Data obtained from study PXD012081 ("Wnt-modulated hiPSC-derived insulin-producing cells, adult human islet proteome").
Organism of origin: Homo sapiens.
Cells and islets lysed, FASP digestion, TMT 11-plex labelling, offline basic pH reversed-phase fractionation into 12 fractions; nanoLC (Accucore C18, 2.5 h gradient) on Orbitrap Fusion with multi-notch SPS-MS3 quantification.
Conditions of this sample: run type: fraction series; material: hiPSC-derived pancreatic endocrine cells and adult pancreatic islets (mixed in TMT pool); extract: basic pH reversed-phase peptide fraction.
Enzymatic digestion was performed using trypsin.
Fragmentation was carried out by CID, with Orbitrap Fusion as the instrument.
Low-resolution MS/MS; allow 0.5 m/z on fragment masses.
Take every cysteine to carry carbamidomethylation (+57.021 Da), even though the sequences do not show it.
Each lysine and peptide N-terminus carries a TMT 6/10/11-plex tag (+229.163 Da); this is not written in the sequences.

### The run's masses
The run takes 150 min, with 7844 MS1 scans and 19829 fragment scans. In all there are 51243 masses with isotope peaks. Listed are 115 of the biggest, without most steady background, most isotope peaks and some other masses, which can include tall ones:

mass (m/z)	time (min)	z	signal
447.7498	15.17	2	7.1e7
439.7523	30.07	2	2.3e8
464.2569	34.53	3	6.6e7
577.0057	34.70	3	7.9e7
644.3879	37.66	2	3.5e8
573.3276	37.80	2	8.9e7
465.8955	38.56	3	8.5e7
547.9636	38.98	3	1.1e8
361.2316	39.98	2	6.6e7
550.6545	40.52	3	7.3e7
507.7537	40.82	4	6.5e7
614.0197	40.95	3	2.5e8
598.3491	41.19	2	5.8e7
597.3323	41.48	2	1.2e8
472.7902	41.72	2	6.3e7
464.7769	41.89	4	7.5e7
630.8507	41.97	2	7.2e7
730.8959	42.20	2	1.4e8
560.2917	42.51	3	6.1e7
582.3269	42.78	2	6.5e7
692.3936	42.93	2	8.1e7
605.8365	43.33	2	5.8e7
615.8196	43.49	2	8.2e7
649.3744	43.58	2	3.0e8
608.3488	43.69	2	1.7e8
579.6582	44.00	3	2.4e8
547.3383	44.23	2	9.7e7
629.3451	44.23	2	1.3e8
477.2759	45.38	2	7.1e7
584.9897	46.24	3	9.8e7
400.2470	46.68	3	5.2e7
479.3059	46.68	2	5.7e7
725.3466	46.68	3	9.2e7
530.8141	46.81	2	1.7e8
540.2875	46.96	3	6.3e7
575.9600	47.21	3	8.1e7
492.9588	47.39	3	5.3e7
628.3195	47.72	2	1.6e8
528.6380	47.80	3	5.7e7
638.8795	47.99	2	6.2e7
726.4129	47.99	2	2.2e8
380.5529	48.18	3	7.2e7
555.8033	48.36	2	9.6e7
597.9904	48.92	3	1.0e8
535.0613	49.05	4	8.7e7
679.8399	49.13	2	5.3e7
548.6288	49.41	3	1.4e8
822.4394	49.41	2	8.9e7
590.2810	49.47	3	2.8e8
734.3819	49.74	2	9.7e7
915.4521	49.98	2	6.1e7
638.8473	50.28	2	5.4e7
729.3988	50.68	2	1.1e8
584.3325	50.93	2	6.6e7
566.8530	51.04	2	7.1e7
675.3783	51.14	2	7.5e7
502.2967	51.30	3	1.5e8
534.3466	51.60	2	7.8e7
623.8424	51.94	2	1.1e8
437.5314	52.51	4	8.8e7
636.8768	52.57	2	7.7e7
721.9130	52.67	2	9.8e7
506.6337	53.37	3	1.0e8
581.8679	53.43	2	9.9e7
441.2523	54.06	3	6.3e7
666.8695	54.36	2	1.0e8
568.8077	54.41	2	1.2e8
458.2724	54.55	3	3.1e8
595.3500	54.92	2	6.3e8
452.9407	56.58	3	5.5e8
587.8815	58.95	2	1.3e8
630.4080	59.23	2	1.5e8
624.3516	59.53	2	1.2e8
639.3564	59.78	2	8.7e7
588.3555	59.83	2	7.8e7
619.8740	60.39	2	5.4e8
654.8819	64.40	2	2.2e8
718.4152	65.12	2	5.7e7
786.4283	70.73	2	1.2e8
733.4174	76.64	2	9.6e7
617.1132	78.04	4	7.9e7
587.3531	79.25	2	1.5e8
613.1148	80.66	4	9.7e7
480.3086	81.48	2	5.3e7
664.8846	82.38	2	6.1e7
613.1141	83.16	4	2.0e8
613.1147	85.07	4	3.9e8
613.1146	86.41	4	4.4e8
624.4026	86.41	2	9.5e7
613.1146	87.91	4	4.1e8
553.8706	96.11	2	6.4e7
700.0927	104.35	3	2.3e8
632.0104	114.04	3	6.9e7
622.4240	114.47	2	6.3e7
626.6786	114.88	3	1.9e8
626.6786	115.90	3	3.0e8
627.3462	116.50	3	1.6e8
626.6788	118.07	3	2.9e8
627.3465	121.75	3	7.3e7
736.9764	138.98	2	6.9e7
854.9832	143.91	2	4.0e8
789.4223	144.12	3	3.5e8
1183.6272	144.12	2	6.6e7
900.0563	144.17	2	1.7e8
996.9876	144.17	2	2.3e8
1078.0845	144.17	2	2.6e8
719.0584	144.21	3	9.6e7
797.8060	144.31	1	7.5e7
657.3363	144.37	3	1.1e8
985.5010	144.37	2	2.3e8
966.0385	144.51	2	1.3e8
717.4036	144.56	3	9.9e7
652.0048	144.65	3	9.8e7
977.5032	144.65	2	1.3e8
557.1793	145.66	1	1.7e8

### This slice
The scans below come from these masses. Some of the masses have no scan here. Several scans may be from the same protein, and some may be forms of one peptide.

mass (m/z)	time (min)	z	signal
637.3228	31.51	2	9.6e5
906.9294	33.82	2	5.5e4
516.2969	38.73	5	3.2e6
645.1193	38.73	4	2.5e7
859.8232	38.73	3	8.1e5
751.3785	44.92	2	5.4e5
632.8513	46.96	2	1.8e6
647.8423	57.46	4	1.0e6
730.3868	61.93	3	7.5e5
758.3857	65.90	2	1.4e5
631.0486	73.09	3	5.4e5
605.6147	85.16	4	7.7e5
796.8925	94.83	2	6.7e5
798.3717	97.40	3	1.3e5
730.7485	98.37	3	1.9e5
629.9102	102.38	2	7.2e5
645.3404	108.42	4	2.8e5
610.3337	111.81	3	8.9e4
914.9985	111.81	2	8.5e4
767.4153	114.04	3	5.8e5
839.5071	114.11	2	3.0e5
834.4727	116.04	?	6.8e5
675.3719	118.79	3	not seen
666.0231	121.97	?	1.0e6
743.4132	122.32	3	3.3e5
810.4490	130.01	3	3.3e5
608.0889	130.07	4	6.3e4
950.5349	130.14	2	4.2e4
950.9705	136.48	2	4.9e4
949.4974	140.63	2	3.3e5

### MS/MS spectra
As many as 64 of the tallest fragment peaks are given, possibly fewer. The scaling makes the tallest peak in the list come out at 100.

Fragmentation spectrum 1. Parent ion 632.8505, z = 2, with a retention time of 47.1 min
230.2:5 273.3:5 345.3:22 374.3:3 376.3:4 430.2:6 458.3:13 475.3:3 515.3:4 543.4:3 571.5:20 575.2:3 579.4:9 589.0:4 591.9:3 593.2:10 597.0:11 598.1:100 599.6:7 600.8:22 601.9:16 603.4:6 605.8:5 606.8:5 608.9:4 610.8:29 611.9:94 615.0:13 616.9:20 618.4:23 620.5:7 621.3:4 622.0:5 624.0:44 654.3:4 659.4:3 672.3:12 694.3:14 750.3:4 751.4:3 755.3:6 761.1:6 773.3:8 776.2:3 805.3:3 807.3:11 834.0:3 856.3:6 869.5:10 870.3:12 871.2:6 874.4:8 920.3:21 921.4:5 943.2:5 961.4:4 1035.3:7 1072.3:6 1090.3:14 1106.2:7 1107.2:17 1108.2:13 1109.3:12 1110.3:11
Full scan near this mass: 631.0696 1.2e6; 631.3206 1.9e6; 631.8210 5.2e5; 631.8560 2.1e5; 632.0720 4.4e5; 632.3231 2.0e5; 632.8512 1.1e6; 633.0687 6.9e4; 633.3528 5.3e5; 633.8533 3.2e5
Assigned peaks:
ion	m/z
b1	345.3
a2	430.2
b2	458.3
a3	543.4
b3	571.5
y5-H2O	575.2
y5	593.2
p-H2O^2+	624.0
b4-H2O	654.3
b4	672.3
y6	694.3
b5-H2O	755.3
b5	773.3
y7	807.3
b6-H2O	856.3
b6	874.4
y8	920.3
y8 iso1	921.4
b7	961.4
b8	1090.3
Rank 1: DLLTTTSER
Probability: 0.99

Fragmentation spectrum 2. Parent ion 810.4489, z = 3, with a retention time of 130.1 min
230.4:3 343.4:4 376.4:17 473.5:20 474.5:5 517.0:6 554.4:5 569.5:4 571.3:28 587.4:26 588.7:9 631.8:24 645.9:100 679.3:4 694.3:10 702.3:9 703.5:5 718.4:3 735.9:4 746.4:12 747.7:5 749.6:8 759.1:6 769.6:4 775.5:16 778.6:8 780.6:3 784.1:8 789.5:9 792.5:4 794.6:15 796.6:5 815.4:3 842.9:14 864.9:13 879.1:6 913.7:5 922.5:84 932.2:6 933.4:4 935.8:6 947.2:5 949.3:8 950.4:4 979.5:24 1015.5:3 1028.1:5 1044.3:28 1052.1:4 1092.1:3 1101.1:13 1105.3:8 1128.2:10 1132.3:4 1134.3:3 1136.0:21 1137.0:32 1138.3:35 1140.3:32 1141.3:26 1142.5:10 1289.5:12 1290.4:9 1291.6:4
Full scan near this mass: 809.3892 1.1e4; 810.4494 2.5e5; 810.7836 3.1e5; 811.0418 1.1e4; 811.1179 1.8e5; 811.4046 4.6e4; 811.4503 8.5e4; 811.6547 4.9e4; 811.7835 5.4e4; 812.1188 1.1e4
Assigned peaks:
ion	m/z
b1	343.4
y1	376.4
y2	473.5
y2 iso1	474.5
y3-H2O	569.5
y3	587.4
b7^2+	645.9
b8^2+	694.3
y4	702.3
b5	746.4
y9^2+	749.6
y5	815.4
y10^2+	842.9
b11^2+	864.9
b12^2+	922.5
y12^2+	935.8
y13^2+	1015.5
y14^2+	1044.3
Rank 1: IGCGEWKPPMIDNPK
Probability: 0.99

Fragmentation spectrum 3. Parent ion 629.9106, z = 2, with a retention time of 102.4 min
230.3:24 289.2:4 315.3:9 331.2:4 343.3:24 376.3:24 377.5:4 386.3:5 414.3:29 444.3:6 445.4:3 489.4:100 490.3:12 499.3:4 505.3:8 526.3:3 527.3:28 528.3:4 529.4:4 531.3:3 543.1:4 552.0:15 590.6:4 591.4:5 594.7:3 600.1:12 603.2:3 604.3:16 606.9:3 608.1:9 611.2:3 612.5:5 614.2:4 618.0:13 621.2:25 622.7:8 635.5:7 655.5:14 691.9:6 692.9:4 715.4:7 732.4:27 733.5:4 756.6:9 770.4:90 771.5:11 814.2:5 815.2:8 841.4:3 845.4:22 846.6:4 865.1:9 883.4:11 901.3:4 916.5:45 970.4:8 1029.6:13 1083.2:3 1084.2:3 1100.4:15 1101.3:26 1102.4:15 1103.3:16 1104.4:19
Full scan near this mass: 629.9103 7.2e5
Assigned peaks:
ion	m/z
a1	315.3
b1	343.3
y1	376.3
y1 iso1	377.5
a2	386.3
b2	414.3
y2	489.4
y2 iso1	490.3
a3	499.3
b3	527.3
b3 iso1	528.3
y3	604.3
p-H2O^2+	621.2
b4	655.5
y4-NH3	715.4
y4	732.4
y4 iso1	733.5
b5	770.4
b5 iso1	771.5
y5	845.4
y5 iso1	846.6
b6	883.4
y6	916.5
Rank 1: LAIQDLK
Probability: 0.99

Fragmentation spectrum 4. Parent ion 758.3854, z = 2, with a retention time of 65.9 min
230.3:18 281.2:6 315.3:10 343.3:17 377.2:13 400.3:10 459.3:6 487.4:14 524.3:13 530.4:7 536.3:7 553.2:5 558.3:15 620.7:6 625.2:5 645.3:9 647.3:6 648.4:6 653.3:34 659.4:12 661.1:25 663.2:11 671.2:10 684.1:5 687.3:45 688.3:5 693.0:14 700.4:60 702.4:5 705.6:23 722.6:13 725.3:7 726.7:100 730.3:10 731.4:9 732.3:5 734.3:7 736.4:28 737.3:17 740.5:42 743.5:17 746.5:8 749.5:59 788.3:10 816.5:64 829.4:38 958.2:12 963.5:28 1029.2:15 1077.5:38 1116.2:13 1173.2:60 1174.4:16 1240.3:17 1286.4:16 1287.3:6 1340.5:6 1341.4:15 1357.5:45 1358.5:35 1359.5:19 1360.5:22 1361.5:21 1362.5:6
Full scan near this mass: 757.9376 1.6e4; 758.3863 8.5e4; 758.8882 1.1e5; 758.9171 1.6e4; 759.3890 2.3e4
Assigned peaks:
ion	m/z
a1	315.3
b1	343.3
b2	400.3
a3	459.3
b3	487.4
a4	530.4
y4-NH3	536.3
y4	553.2
b4	558.3
b5	687.3
b5 iso1	688.3
y5	700.4
p-H2O^2+	749.5
b6	816.5
y6	829.4
y7	958.2
b7	963.5
b8	1077.5
y9	1116.2
y10	1173.2
y10 iso1	1174.4
b10	1341.4
Rank 1: LGSAEEFNYTR
Probability: 0.99

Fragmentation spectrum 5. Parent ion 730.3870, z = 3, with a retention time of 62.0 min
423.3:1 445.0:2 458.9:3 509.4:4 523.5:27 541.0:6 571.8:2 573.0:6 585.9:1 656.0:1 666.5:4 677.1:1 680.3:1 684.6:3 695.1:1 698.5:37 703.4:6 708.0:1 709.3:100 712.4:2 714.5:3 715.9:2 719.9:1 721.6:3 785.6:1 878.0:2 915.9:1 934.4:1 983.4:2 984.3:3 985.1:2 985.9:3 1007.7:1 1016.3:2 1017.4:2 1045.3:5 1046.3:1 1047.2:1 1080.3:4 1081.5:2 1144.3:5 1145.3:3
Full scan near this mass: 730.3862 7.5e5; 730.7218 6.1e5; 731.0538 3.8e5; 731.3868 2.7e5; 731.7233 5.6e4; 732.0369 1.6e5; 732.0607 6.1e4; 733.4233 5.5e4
Assigned peaks:
ion	m/z
b4^2+	458.9
b5^2+	523.5
b6^2+	571.8
y10^2+	573.0
b8^2+	684.6
b12^2+	878.0
Rank 1: EEKAEPPQAMNALM[Oxidation]R
Probability: 0.95

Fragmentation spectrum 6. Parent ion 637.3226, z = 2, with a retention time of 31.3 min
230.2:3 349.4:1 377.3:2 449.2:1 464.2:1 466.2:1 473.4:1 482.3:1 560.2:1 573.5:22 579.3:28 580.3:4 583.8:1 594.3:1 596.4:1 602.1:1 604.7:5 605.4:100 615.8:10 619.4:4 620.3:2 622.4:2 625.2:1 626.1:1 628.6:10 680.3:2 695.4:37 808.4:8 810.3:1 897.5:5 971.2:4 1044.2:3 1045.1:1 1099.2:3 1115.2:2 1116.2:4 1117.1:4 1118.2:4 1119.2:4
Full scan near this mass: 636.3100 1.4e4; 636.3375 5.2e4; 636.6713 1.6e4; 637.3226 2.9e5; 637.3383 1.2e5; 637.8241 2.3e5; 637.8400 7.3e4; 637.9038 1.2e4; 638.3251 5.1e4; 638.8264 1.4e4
Assigned peaks:
ion	m/z
b1	377.3
y3	466.2
b3	579.3
b3 iso1	580.3
p-H2O^2+	628.6
b4	680.3
y5	695.4
b5	808.4
y7	897.5
b6	971.2
Rank 1: FSDTQYQR
Probability: 0.99

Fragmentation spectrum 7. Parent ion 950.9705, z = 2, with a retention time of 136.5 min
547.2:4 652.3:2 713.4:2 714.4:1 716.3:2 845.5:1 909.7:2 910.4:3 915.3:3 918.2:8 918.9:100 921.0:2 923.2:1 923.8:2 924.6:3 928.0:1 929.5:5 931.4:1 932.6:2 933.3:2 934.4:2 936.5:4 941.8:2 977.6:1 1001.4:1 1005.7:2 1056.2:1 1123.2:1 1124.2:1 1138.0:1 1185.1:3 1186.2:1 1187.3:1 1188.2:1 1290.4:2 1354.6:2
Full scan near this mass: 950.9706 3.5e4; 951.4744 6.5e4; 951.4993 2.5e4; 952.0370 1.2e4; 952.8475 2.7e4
Assigned peaks:
ion	m/z
b3	547.2
b6-H2O	910.4
p-H2O^2+	941.8
b8	1185.1
b8 iso1	1186.2
y11	1354.6
Rank 1: DSDFSFQEPIM[Oxidation]ALR
Probability: 0.90

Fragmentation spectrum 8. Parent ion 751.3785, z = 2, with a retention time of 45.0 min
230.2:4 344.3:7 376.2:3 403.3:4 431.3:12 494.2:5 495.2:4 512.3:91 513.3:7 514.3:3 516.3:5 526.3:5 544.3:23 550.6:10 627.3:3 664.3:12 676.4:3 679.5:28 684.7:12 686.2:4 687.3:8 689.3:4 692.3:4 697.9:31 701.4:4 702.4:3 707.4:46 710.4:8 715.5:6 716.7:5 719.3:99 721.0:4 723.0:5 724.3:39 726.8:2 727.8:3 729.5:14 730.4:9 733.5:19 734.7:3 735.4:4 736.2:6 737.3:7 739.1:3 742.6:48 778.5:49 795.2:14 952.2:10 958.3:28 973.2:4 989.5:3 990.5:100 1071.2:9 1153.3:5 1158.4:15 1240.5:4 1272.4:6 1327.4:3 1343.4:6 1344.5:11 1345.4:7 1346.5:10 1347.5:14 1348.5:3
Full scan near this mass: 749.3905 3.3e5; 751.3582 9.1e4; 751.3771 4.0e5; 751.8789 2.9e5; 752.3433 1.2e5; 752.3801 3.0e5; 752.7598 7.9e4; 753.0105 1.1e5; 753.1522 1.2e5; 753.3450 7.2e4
Assigned peaks:
ion	m/z
b1	344.3
a2	403.3
b2	431.3
y4-H2O	494.2
y4	512.3
y4 iso1	513.3
a3	516.3
b3-H2O	526.3
b3	544.3
y5	627.3
a4	679.5
b4-H2O	689.3
b4	707.4
y6	724.3
p-H2O^2+	742.6
b5	778.5
y7	795.2
y8	958.3
b7	990.5
y10	1158.4
Rank 1: NSLYAPDYSSR
Probability: 0.99

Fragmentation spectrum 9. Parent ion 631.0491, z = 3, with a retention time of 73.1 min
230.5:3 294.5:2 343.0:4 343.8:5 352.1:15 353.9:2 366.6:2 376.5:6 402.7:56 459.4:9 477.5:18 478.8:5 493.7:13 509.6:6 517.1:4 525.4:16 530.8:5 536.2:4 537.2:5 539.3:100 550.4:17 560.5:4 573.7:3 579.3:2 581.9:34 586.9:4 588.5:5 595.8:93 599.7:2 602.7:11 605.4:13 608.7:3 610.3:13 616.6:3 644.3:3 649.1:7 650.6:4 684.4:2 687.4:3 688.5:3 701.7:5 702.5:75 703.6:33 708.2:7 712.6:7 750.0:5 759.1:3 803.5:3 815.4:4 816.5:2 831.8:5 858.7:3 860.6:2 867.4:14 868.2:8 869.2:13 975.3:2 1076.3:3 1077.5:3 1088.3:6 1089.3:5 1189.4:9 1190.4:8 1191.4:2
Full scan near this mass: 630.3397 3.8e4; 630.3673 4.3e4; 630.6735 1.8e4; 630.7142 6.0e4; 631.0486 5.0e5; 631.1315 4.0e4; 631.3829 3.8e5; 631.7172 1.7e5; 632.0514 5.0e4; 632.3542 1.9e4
Assigned peaks:
ion	m/z
y4^2+	352.1
b3^2+	402.7
y2	477.5
b5^2+	539.3
b6^2+	595.8
y8^2+	602.7
y3	605.4
y4-H2O	684.4
y4	702.5
y4 iso1	703.6
b3	803.5
y5	815.4
y5 iso1	816.5
Rank 1: KTDICIPQTK
Probability: 0.99

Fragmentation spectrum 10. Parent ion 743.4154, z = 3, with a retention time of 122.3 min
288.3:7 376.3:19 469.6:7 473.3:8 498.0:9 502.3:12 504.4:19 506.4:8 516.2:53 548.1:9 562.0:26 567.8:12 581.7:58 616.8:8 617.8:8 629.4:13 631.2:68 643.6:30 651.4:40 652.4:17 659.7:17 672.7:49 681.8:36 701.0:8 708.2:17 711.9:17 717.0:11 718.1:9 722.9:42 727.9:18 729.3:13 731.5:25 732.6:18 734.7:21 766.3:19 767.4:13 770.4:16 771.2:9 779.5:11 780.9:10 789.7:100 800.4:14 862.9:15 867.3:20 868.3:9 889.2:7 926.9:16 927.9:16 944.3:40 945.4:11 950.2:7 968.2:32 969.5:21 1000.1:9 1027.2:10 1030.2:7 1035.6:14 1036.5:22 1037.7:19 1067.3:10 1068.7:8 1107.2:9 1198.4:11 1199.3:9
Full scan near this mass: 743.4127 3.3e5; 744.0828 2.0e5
Assigned peaks:
ion	m/z
y1	376.3
y2	504.4
b7^2+	516.2
b8^2+	581.7
b9^2+	631.2
y3	651.4
y3 iso1	652.4
b10^2+	681.8
b11-H2O^2+	722.9
y4	766.3
b12^2+	789.7
b13^2+	862.9
y5	867.3
y5 iso1	868.3
b14^2+	926.9
y6	968.2
Rank 1: RFGIQAQMVTTDFQK
Probability: 0.99

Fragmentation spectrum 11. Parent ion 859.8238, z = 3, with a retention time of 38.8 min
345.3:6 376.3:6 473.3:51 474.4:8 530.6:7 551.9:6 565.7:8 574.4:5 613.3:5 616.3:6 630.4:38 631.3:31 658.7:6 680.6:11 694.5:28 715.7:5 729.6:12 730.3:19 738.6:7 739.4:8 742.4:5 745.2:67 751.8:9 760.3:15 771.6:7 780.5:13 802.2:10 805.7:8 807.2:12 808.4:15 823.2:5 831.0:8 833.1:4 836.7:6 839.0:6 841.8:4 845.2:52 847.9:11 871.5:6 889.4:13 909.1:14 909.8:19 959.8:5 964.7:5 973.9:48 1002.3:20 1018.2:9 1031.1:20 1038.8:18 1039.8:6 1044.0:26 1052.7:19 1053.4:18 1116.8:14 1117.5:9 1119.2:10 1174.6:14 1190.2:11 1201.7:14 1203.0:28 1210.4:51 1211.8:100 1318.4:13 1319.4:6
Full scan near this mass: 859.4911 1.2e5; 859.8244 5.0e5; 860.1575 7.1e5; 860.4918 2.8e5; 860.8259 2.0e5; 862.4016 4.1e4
Assigned peaks:
ion	m/z
b1	345.3
y1	376.3
y2	473.3
y2 iso1	474.4
b3^2+	530.6
b4^2+	565.7
y3	574.4
y4-H2O	613.3
b5^2+	630.4
b7^2+	694.5
b8^2+	730.3
y5-H2O	742.4
y15^3+	745.2
y5	760.3
b9^2+	780.5
b10^2+	845.2
y6-H2O	871.5
y6	889.4
b11^2+	909.8
b12^2+	973.9
b14-H2O^2+	1044.0
b14^2+	1053.4
y15^2+	1117.5
y11	1318.4
y11 iso1	1319.4
Rank 1: DKKAEGAATEEEGTPK
Probability: 0.99

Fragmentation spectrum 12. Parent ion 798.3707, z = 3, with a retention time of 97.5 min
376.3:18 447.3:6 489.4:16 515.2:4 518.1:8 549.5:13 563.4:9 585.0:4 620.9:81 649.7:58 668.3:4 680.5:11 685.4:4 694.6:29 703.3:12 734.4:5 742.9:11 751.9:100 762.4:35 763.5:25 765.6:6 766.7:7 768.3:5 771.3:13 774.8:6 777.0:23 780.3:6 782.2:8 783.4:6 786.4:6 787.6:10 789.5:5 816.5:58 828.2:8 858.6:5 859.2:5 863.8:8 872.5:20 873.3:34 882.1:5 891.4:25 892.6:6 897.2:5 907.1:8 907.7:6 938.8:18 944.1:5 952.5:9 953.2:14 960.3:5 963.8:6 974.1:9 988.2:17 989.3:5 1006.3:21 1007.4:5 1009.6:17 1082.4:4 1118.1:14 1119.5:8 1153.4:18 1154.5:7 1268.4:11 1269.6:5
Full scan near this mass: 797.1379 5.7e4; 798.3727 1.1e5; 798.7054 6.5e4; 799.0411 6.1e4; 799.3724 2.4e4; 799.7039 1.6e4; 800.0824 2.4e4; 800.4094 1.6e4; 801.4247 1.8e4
Assigned peaks:
ion	m/z
y1	376.3
y2	489.4
b7^2+	563.4
b8^2+	620.9
b4	668.3
b9^2+ or y9-H2O^2+	694.6
y9^2+	703.3
b10-H2O^2+	742.9
b10^2+	751.9
y4	762.4
b11^2+	816.5
b5	828.2
b12-H2O^2+ or y11^2+	863.8
b12^2+ or y5-H2O	873.3
y5	891.4
y12^2+	907.1
b13^2+	953.2
a6	960.3
b6	988.2
y6	1006.3
y6 iso1	1007.4
b14^2+	1009.6
y7	1153.4
y7 iso1	1154.5
y8	1268.4
Rank 1: SYTSCCHDFDELCLK
Probability: 0.99

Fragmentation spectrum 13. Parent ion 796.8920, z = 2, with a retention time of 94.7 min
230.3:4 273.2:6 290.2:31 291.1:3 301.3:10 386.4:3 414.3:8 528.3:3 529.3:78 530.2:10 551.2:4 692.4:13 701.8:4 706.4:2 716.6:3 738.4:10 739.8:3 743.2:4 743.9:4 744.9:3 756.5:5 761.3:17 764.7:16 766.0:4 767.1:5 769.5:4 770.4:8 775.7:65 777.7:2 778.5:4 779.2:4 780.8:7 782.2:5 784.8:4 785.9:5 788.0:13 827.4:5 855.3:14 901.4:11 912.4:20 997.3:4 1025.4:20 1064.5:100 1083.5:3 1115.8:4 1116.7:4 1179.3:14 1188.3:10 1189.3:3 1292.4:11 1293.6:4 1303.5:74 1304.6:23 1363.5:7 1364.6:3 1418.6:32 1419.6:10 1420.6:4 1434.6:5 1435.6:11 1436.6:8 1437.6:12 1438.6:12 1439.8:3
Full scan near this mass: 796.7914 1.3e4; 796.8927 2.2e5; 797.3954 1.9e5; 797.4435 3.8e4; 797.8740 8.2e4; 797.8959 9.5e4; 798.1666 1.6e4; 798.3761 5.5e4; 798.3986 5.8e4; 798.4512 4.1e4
Assigned peaks:
ion	m/z
y2	290.2
b1	301.3
a2	386.4
b2	414.3
b3	529.3
b3 iso1	530.2
y4-NH3	551.2
b4	692.4
y6	738.4
p-H2O^2+	788.0
a5	827.4
b5	855.3
y7	901.4
b6	912.4
b7	1025.4
y8	1064.5
y9	1179.3
b8	1188.3
b8 iso1	1189.3
y10	1292.4
b9	1303.5
b9 iso1	1304.6
b10	1418.6
b10 iso1	1419.6
Rank 1: ALDYYGLYDDR
Probability: 0.99

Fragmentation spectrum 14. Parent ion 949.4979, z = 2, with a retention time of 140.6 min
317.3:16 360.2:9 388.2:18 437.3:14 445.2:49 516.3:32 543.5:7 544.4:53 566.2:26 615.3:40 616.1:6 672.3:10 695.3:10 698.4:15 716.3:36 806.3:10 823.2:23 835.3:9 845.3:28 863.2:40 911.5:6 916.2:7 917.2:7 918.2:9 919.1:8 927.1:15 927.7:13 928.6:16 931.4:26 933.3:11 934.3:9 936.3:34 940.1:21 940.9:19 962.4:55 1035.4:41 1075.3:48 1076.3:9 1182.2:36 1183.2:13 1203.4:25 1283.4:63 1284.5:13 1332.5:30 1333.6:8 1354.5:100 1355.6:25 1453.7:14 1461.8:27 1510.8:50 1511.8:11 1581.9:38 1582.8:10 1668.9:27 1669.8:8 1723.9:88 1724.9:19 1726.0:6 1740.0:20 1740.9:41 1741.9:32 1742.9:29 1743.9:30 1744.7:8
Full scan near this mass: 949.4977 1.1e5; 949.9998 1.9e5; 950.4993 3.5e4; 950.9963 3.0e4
Assigned peaks:
ion	m/z
b1	317.3
a2	360.2
b2	388.2
y3	437.3
b3	445.2
b4	544.4
y4	566.2
b5	615.3
b5 iso1	616.1
y5	695.3
b6-H2O	698.4
b6	716.3
y6-NH3	806.3
y6	823.2
a7	835.3
b7-H2O	845.3
b7	863.2
y7-H2O	918.2
y7	936.3
p-H2O^2+	940.1
b8	962.4
y8	1035.4
b9	1075.3
b9 iso1	1076.3
y9	1182.2
y9 iso1	1183.2
b10	1203.4
y10	1283.4
y10 iso1	1284.5
b11	1332.5
b11 iso1	1333.6
y11	1354.5
y11 iso1	1355.6
y12	1453.7
b12	1461.8
y13	1510.8
y13 iso1	1511.8
y14	1581.9
y14 iso1	1582.8
b14	1723.9
b14 iso1	1724.9
Rank 1: SAGVATFVIQEEFDR
Probability: 0.60
Next best: SAGVATFVLQEEFDR (0.40)
The sequence fits with Ile and with Leu.

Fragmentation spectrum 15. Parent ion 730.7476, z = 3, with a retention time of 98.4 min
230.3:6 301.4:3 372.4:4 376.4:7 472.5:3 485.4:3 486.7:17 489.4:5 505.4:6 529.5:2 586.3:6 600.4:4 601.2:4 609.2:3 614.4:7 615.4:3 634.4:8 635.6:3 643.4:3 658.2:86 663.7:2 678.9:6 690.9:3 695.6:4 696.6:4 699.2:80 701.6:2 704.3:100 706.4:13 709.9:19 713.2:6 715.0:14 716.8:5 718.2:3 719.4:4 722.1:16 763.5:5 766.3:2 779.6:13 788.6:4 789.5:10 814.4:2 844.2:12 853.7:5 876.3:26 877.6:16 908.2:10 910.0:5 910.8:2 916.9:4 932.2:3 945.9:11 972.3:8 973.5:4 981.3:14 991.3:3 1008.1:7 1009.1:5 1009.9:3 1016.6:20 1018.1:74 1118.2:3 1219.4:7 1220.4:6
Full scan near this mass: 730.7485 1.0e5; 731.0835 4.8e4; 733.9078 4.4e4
Assigned peaks:
ion	m/z
b1	301.4
b2	372.4
y1	376.4
b3	485.4
b5^2+	486.7
y2	505.4
b7^2+	600.4
b4	614.4
b4 iso1	615.4
y3	634.4
b8^2+	658.2
y4	763.5
y10^2+	853.7
y5	876.3
b12^2+	908.2
y11^2+	910.0
y12^2+	945.9
Rank 1: AALEKPMDLEEEK
Probability: 0.99

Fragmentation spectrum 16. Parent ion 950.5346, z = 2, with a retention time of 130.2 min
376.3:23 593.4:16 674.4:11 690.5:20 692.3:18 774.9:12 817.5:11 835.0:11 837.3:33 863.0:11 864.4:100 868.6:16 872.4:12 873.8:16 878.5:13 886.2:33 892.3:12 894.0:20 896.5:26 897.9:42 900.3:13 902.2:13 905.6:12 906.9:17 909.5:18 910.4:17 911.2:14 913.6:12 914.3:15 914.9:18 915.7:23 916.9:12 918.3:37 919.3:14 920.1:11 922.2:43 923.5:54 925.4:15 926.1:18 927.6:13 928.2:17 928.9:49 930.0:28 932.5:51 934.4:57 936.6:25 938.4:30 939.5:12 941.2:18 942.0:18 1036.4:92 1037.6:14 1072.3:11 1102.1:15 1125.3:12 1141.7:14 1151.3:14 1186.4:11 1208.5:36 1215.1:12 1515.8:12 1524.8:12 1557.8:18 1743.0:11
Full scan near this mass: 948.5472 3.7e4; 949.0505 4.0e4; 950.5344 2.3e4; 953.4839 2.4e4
Assigned peaks:
ion	m/z
y1	376.3
b3	593.4
b4-H2O	674.4
b4	692.3
b6	864.4
y7	922.2
y8	1036.4
y8 iso1	1037.6
b8	1125.3
y9	1151.3
y10	1208.5
b13	1524.8
y13	1557.8
Rank 1: LSYVGN[Deamidated]NFGTGALK
Probability: 0.70
Next best: LSYVGNN[Deamidated]FGTGALK (0.25)
The fragments leave the site open.

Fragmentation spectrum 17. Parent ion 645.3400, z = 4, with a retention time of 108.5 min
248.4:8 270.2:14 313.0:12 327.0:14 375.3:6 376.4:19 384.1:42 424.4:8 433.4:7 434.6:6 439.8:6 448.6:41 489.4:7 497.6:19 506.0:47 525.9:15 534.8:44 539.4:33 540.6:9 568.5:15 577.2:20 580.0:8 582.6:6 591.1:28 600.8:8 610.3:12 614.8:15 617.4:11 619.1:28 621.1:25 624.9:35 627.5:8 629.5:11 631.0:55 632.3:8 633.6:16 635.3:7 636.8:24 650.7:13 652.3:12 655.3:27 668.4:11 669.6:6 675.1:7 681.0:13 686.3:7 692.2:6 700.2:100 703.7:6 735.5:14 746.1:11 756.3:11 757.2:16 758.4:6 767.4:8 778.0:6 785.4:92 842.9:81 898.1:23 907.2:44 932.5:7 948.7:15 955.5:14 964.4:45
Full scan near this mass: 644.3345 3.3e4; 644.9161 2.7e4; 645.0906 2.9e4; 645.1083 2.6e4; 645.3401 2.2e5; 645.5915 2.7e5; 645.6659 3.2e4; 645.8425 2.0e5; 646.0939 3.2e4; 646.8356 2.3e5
Assigned peaks: -
Rank 1: no peptide assigned

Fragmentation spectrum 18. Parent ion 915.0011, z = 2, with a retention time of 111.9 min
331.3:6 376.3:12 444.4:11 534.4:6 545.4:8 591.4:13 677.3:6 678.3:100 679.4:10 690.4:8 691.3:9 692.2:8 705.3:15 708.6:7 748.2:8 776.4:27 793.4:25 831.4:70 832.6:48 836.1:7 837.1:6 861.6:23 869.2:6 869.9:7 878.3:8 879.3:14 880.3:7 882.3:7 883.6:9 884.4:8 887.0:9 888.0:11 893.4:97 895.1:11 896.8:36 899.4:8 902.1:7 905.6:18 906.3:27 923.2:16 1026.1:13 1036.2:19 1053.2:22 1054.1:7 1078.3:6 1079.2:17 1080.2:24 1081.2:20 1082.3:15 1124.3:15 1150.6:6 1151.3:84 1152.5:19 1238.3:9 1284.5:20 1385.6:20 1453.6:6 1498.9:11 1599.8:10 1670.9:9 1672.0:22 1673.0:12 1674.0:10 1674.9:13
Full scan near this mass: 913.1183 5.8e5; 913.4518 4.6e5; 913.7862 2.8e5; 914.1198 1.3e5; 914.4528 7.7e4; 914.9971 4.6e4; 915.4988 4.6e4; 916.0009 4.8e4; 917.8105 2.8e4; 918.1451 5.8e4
Assigned peaks:
ion	m/z
y1	376.3
b2	444.4
y3	534.4
b3	545.4
y4	591.4
a4	677.3
y5	678.3
y5 iso1	679.4
b4	705.3
a5	748.2
b5	776.4
y6	793.4
y7	906.3
b6	923.2
b7 or y8-NH3	1036.2
y8	1053.2
y8 iso1	1054.1
y9	1124.3
b8	1151.3
b8 iso1	1152.5
b9	1238.3
y10	1284.5
y11	1385.6
b12	1453.6
y12	1498.9
Rank 1: TLTCAFLDSGGTK
Probability: 0.99

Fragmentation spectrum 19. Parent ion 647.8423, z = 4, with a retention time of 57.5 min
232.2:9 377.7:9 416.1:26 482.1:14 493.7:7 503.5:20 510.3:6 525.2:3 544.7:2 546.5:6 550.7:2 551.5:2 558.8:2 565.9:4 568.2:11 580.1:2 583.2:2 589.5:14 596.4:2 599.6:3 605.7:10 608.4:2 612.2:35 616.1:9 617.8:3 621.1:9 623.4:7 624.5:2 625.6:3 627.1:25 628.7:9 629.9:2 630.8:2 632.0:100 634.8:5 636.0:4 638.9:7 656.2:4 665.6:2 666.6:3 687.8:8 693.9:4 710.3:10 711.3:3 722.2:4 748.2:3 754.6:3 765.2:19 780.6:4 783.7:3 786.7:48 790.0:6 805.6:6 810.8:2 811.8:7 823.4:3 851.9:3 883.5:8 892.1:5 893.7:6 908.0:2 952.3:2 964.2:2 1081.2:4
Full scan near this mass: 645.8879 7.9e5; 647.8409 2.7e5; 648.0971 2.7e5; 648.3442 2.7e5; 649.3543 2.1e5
Assigned peaks:
ion	m/z
y2	232.2
y4	510.3
b9^3+	589.5
y5	623.4
y5 iso1	624.5
b10^3+	627.1
y6	710.3
y6 iso1	711.3
b14^3+	786.7
y7	823.4
b9^2+	883.5
Rank 1: AKKDDM[Oxidation]DEEISIYDGR
Probability: 0.99

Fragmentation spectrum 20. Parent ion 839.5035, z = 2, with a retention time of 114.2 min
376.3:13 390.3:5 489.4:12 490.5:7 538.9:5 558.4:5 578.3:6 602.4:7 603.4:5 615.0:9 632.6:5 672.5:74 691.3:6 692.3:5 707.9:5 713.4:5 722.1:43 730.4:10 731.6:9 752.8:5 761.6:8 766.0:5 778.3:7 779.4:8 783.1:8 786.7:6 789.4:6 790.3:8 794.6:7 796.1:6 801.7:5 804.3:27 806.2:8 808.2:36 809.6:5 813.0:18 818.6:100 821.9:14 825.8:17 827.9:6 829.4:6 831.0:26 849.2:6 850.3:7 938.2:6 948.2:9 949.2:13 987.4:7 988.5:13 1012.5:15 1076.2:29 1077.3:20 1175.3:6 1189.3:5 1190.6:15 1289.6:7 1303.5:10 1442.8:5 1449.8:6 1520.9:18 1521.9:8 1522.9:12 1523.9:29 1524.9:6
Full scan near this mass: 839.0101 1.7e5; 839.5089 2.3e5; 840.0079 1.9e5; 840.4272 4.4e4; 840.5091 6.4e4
Assigned peaks:
ion	m/z
y1	376.3
b1	390.3
y2	489.4
b3	578.3
y3	602.4
b4	691.3
y4-NH3	713.4
y4	730.4
b5	778.3
y5	829.4
b6	849.2
b7	948.2
Rank 1: CTSLSAVQIIK
Probability: 0.99

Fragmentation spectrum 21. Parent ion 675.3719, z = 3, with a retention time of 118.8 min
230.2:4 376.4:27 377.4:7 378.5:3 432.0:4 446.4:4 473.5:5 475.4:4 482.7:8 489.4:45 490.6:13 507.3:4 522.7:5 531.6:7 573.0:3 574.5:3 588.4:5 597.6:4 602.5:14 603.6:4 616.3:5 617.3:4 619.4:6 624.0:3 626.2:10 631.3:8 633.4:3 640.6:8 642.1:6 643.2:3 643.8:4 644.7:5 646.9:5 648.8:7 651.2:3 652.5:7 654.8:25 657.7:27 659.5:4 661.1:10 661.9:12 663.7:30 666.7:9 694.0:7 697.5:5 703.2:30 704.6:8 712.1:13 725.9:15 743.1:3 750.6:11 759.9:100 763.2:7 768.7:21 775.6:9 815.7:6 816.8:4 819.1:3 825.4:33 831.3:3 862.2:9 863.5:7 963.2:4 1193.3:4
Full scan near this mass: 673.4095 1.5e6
Assigned peaks:
ion	m/z
y1	376.4
y1 iso1	377.4
a3	475.4
b7^2+	482.7
y2	489.4
y3	602.5
y3 iso1	603.6
b4	616.3
b10^2+	626.2
b11^2+	661.1
y4 or b12-H2O^2+	703.2
b12^2+	712.1
b13-H2O^2+	759.9
b13^2+	768.7
b14^2+	825.4
Rank 1: DASLM[Oxidation]VTN[Deamidated]DGATILK
Probability: 0.90

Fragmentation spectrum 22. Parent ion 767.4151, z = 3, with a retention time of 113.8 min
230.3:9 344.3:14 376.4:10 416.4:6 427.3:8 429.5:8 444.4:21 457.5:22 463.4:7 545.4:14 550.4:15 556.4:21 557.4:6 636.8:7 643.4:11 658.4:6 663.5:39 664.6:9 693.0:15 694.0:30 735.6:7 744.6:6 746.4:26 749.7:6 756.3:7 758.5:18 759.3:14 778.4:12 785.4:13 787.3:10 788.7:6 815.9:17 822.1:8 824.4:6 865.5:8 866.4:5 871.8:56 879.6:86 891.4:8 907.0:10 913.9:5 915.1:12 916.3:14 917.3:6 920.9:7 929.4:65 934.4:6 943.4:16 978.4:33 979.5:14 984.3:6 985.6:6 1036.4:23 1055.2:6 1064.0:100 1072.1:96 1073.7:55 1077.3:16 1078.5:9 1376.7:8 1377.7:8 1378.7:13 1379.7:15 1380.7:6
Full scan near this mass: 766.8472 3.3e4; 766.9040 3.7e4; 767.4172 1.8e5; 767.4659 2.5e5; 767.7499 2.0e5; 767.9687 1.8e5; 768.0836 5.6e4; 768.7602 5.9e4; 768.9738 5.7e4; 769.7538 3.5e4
Assigned peaks:
ion	m/z
b1	416.4
y4-NH3	427.3
y4	444.4
b2	545.4
y9^2+	636.8
b3	658.4
y10^2+	693.0
b7^2+	694.0
b8-H2O^2+	749.7
b8^2+	758.5
y7	785.4
b4	787.3
b9^2+	815.9
y12^2+	822.1
b10^2+	879.6
b11^2+	929.4
y14^2+	943.4
b14^2+	1064.0
Rank 1: WEIEELKENQVPGDR
Probability: 0.99

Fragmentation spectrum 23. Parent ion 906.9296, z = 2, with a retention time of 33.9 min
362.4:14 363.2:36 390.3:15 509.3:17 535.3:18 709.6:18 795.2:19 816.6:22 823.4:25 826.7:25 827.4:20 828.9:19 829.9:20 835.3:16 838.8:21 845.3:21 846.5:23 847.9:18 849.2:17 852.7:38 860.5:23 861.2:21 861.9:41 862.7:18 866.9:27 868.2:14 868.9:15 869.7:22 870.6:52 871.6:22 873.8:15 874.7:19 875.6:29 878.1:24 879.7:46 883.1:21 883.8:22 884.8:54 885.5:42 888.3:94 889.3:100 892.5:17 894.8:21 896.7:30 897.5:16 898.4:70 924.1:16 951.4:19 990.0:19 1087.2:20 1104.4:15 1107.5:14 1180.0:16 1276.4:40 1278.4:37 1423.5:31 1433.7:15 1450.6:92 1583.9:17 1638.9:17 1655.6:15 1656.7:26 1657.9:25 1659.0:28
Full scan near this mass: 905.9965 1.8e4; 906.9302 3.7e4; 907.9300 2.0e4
Assigned peaks:
ion	m/z
y3	363.2
b1	390.3
a2	509.3
y5	535.3
a5	795.2
b5	823.4
y8-NH3	845.3
b6	951.4
y10	1104.4
y12	1276.4
b9	1278.4
y13	1423.5
b11-NH3	1433.7
b11	1450.6
Rank 1: CFTANQNNVGDTSR
Probability: 0.99

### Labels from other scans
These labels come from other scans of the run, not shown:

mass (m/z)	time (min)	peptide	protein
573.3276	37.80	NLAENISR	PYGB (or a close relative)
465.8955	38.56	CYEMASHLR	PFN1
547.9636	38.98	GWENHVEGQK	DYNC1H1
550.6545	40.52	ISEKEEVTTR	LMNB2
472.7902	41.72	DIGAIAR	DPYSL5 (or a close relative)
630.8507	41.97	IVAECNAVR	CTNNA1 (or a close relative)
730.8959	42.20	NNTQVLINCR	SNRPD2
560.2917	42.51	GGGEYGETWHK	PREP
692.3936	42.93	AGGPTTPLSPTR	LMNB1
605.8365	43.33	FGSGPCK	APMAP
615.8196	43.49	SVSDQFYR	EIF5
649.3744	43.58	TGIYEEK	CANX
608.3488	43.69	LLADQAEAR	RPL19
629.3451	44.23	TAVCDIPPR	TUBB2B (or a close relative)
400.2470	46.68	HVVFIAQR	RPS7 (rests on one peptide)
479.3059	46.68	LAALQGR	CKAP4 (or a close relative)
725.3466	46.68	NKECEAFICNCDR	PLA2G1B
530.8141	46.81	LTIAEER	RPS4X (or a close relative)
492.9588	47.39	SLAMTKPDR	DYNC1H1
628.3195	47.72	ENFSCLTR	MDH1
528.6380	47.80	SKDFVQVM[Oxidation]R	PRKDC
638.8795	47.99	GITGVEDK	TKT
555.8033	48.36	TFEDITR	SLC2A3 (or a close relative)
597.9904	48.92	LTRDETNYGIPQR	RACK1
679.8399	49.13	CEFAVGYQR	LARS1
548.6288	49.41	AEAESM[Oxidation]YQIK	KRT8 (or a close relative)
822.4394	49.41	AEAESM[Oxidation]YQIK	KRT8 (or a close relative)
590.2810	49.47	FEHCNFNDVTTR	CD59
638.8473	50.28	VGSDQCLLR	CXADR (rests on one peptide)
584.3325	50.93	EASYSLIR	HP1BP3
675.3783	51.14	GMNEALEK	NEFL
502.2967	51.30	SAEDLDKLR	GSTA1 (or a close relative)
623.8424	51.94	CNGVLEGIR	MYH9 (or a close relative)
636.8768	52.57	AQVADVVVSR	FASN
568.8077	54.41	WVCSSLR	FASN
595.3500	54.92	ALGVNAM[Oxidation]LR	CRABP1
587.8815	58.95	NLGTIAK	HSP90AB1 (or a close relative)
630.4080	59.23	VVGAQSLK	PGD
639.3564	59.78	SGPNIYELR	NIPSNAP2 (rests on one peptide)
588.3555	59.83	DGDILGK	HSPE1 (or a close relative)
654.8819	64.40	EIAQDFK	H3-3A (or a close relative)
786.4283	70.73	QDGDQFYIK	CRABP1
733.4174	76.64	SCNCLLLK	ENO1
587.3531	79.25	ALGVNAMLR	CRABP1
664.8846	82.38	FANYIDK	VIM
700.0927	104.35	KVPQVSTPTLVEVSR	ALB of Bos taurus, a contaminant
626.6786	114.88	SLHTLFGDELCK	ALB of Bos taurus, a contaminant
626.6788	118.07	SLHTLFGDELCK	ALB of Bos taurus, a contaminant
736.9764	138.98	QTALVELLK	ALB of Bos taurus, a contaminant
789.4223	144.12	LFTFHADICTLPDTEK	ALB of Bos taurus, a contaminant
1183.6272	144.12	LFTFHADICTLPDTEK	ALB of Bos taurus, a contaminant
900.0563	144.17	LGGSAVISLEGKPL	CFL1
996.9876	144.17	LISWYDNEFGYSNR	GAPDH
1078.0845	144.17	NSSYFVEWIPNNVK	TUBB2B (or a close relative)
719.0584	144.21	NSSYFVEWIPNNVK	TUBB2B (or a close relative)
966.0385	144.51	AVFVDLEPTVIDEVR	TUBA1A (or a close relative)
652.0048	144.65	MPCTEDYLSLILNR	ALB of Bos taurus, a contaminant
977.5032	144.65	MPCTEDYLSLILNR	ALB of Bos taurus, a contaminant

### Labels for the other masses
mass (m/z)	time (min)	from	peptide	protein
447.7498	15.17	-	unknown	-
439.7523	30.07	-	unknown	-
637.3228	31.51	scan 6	FSDTQYQR	ATM
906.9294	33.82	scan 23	CFTANQNNVGDTSR	SETX
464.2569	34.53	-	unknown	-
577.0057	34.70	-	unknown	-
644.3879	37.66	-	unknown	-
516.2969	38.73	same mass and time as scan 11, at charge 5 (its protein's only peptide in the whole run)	DKKAEGAATEEEGTPK	BASP1 (rests on one peptide)
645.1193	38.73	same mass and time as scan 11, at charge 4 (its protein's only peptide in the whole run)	DKKAEGAATEEEGTPK	BASP1 (rests on one peptide)
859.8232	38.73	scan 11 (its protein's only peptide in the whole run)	DKKAEGAATEEEGTPK	BASP1 (rests on one peptide)
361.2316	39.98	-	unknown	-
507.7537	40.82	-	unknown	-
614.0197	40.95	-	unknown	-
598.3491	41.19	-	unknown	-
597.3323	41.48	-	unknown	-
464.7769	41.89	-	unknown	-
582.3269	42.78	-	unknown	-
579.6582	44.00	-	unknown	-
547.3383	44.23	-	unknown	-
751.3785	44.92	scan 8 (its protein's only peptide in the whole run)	NSLYAPDYSSR	CIBAR1 (rests on one peptide)
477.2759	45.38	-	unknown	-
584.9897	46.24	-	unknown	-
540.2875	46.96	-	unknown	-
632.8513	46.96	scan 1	DLLTTTSER	SETX
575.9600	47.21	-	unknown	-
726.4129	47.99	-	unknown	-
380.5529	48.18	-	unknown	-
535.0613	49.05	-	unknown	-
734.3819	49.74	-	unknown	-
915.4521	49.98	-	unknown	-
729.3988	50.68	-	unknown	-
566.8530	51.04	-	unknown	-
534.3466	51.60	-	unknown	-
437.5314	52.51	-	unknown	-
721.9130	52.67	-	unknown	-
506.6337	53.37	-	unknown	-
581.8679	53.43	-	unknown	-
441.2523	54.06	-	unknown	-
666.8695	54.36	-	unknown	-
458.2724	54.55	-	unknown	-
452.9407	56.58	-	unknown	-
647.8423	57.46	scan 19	AKKDDM[Oxidation]DEEISIYDGR	CLGN
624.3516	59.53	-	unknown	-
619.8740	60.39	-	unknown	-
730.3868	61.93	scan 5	EEKAEPPQAMNALM[Oxidation]R	ILF3
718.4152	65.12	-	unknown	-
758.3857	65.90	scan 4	LGSAEEFNYTR	MYO5C
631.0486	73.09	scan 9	KTDICIPQTK	CLGN
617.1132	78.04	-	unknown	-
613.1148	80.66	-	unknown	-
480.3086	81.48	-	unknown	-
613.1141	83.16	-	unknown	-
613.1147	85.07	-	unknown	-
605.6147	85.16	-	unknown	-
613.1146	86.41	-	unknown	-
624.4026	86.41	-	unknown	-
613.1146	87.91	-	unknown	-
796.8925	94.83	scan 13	ALDYYGLYDDR	RBM15B
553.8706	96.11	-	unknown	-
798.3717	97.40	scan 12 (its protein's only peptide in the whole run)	SYTSCCHDFDELCLK	ENPP2 (rests on one peptide)
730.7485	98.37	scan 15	AALEKPMDLEEEK	CLGN
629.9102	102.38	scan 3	LAIQDLK	LARS1 (or a close relative)
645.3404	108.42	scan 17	unknown	-
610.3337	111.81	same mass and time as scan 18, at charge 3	TLTCAFLDSGGTK	ATM
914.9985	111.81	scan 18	TLTCAFLDSGGTK	ATM
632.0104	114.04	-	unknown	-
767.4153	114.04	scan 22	WEIEELKENQVPGDR	CLGN
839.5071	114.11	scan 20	CTSLSAVQIIK	MYO5C
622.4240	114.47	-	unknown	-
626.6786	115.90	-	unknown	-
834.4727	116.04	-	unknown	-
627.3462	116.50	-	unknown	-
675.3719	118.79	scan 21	DASLM[Oxidation]VTN[Deamidated]DGATILK	CCT2
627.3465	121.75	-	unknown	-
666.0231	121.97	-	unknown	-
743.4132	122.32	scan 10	RFGIQAQMVTTDFQK	PSMB3
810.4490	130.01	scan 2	IGCGEWKPPMIDNPK	CLGN
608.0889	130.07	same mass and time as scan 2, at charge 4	IGCGEWKPPMIDNPK	CLGN
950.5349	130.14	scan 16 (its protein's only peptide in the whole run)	LSYVGN[Deamidated]NFGTGALK (site uncertain)	POLR1E (rests on one peptide)
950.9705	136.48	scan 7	DSDFSFQEPIM[Oxidation]ALR	ATM
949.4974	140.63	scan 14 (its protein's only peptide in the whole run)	SAGVATFVIQEEFDR (I or L uncertain)	DPP9 (or a close relative) (rests on one peptide)
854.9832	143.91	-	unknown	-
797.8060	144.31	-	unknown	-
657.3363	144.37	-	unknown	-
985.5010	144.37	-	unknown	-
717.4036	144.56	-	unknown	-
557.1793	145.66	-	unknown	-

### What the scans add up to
- Scans 1 and 23: 2 peptides of Probable helicase senataxin (SETX, Q7Z333). These scans cover residues 997-1010 and 1918-1926 of its 2677 residues.
- Scans 2, 9, 15, 19 and 22: 5 peptides of Calmegin (CLGN, O14967). These scans cover residues 79-109, 353-367, 507-516 and 528-540 of its 610 residues.
- Scans 4 and 20: 2 peptides of Unconventional myosin-Vc (MYO5C, Q9NQX4). These scans cover residues 277-287 and 1658-1668 of its 1742 residues.
- Scans 6, 7 and 18: 3 peptides of Serine-protein kinase ATM (ATM, Q13315). These scans cover residues 1808-1820, 2214-2227 and 2393-2400 of its 3056 residues.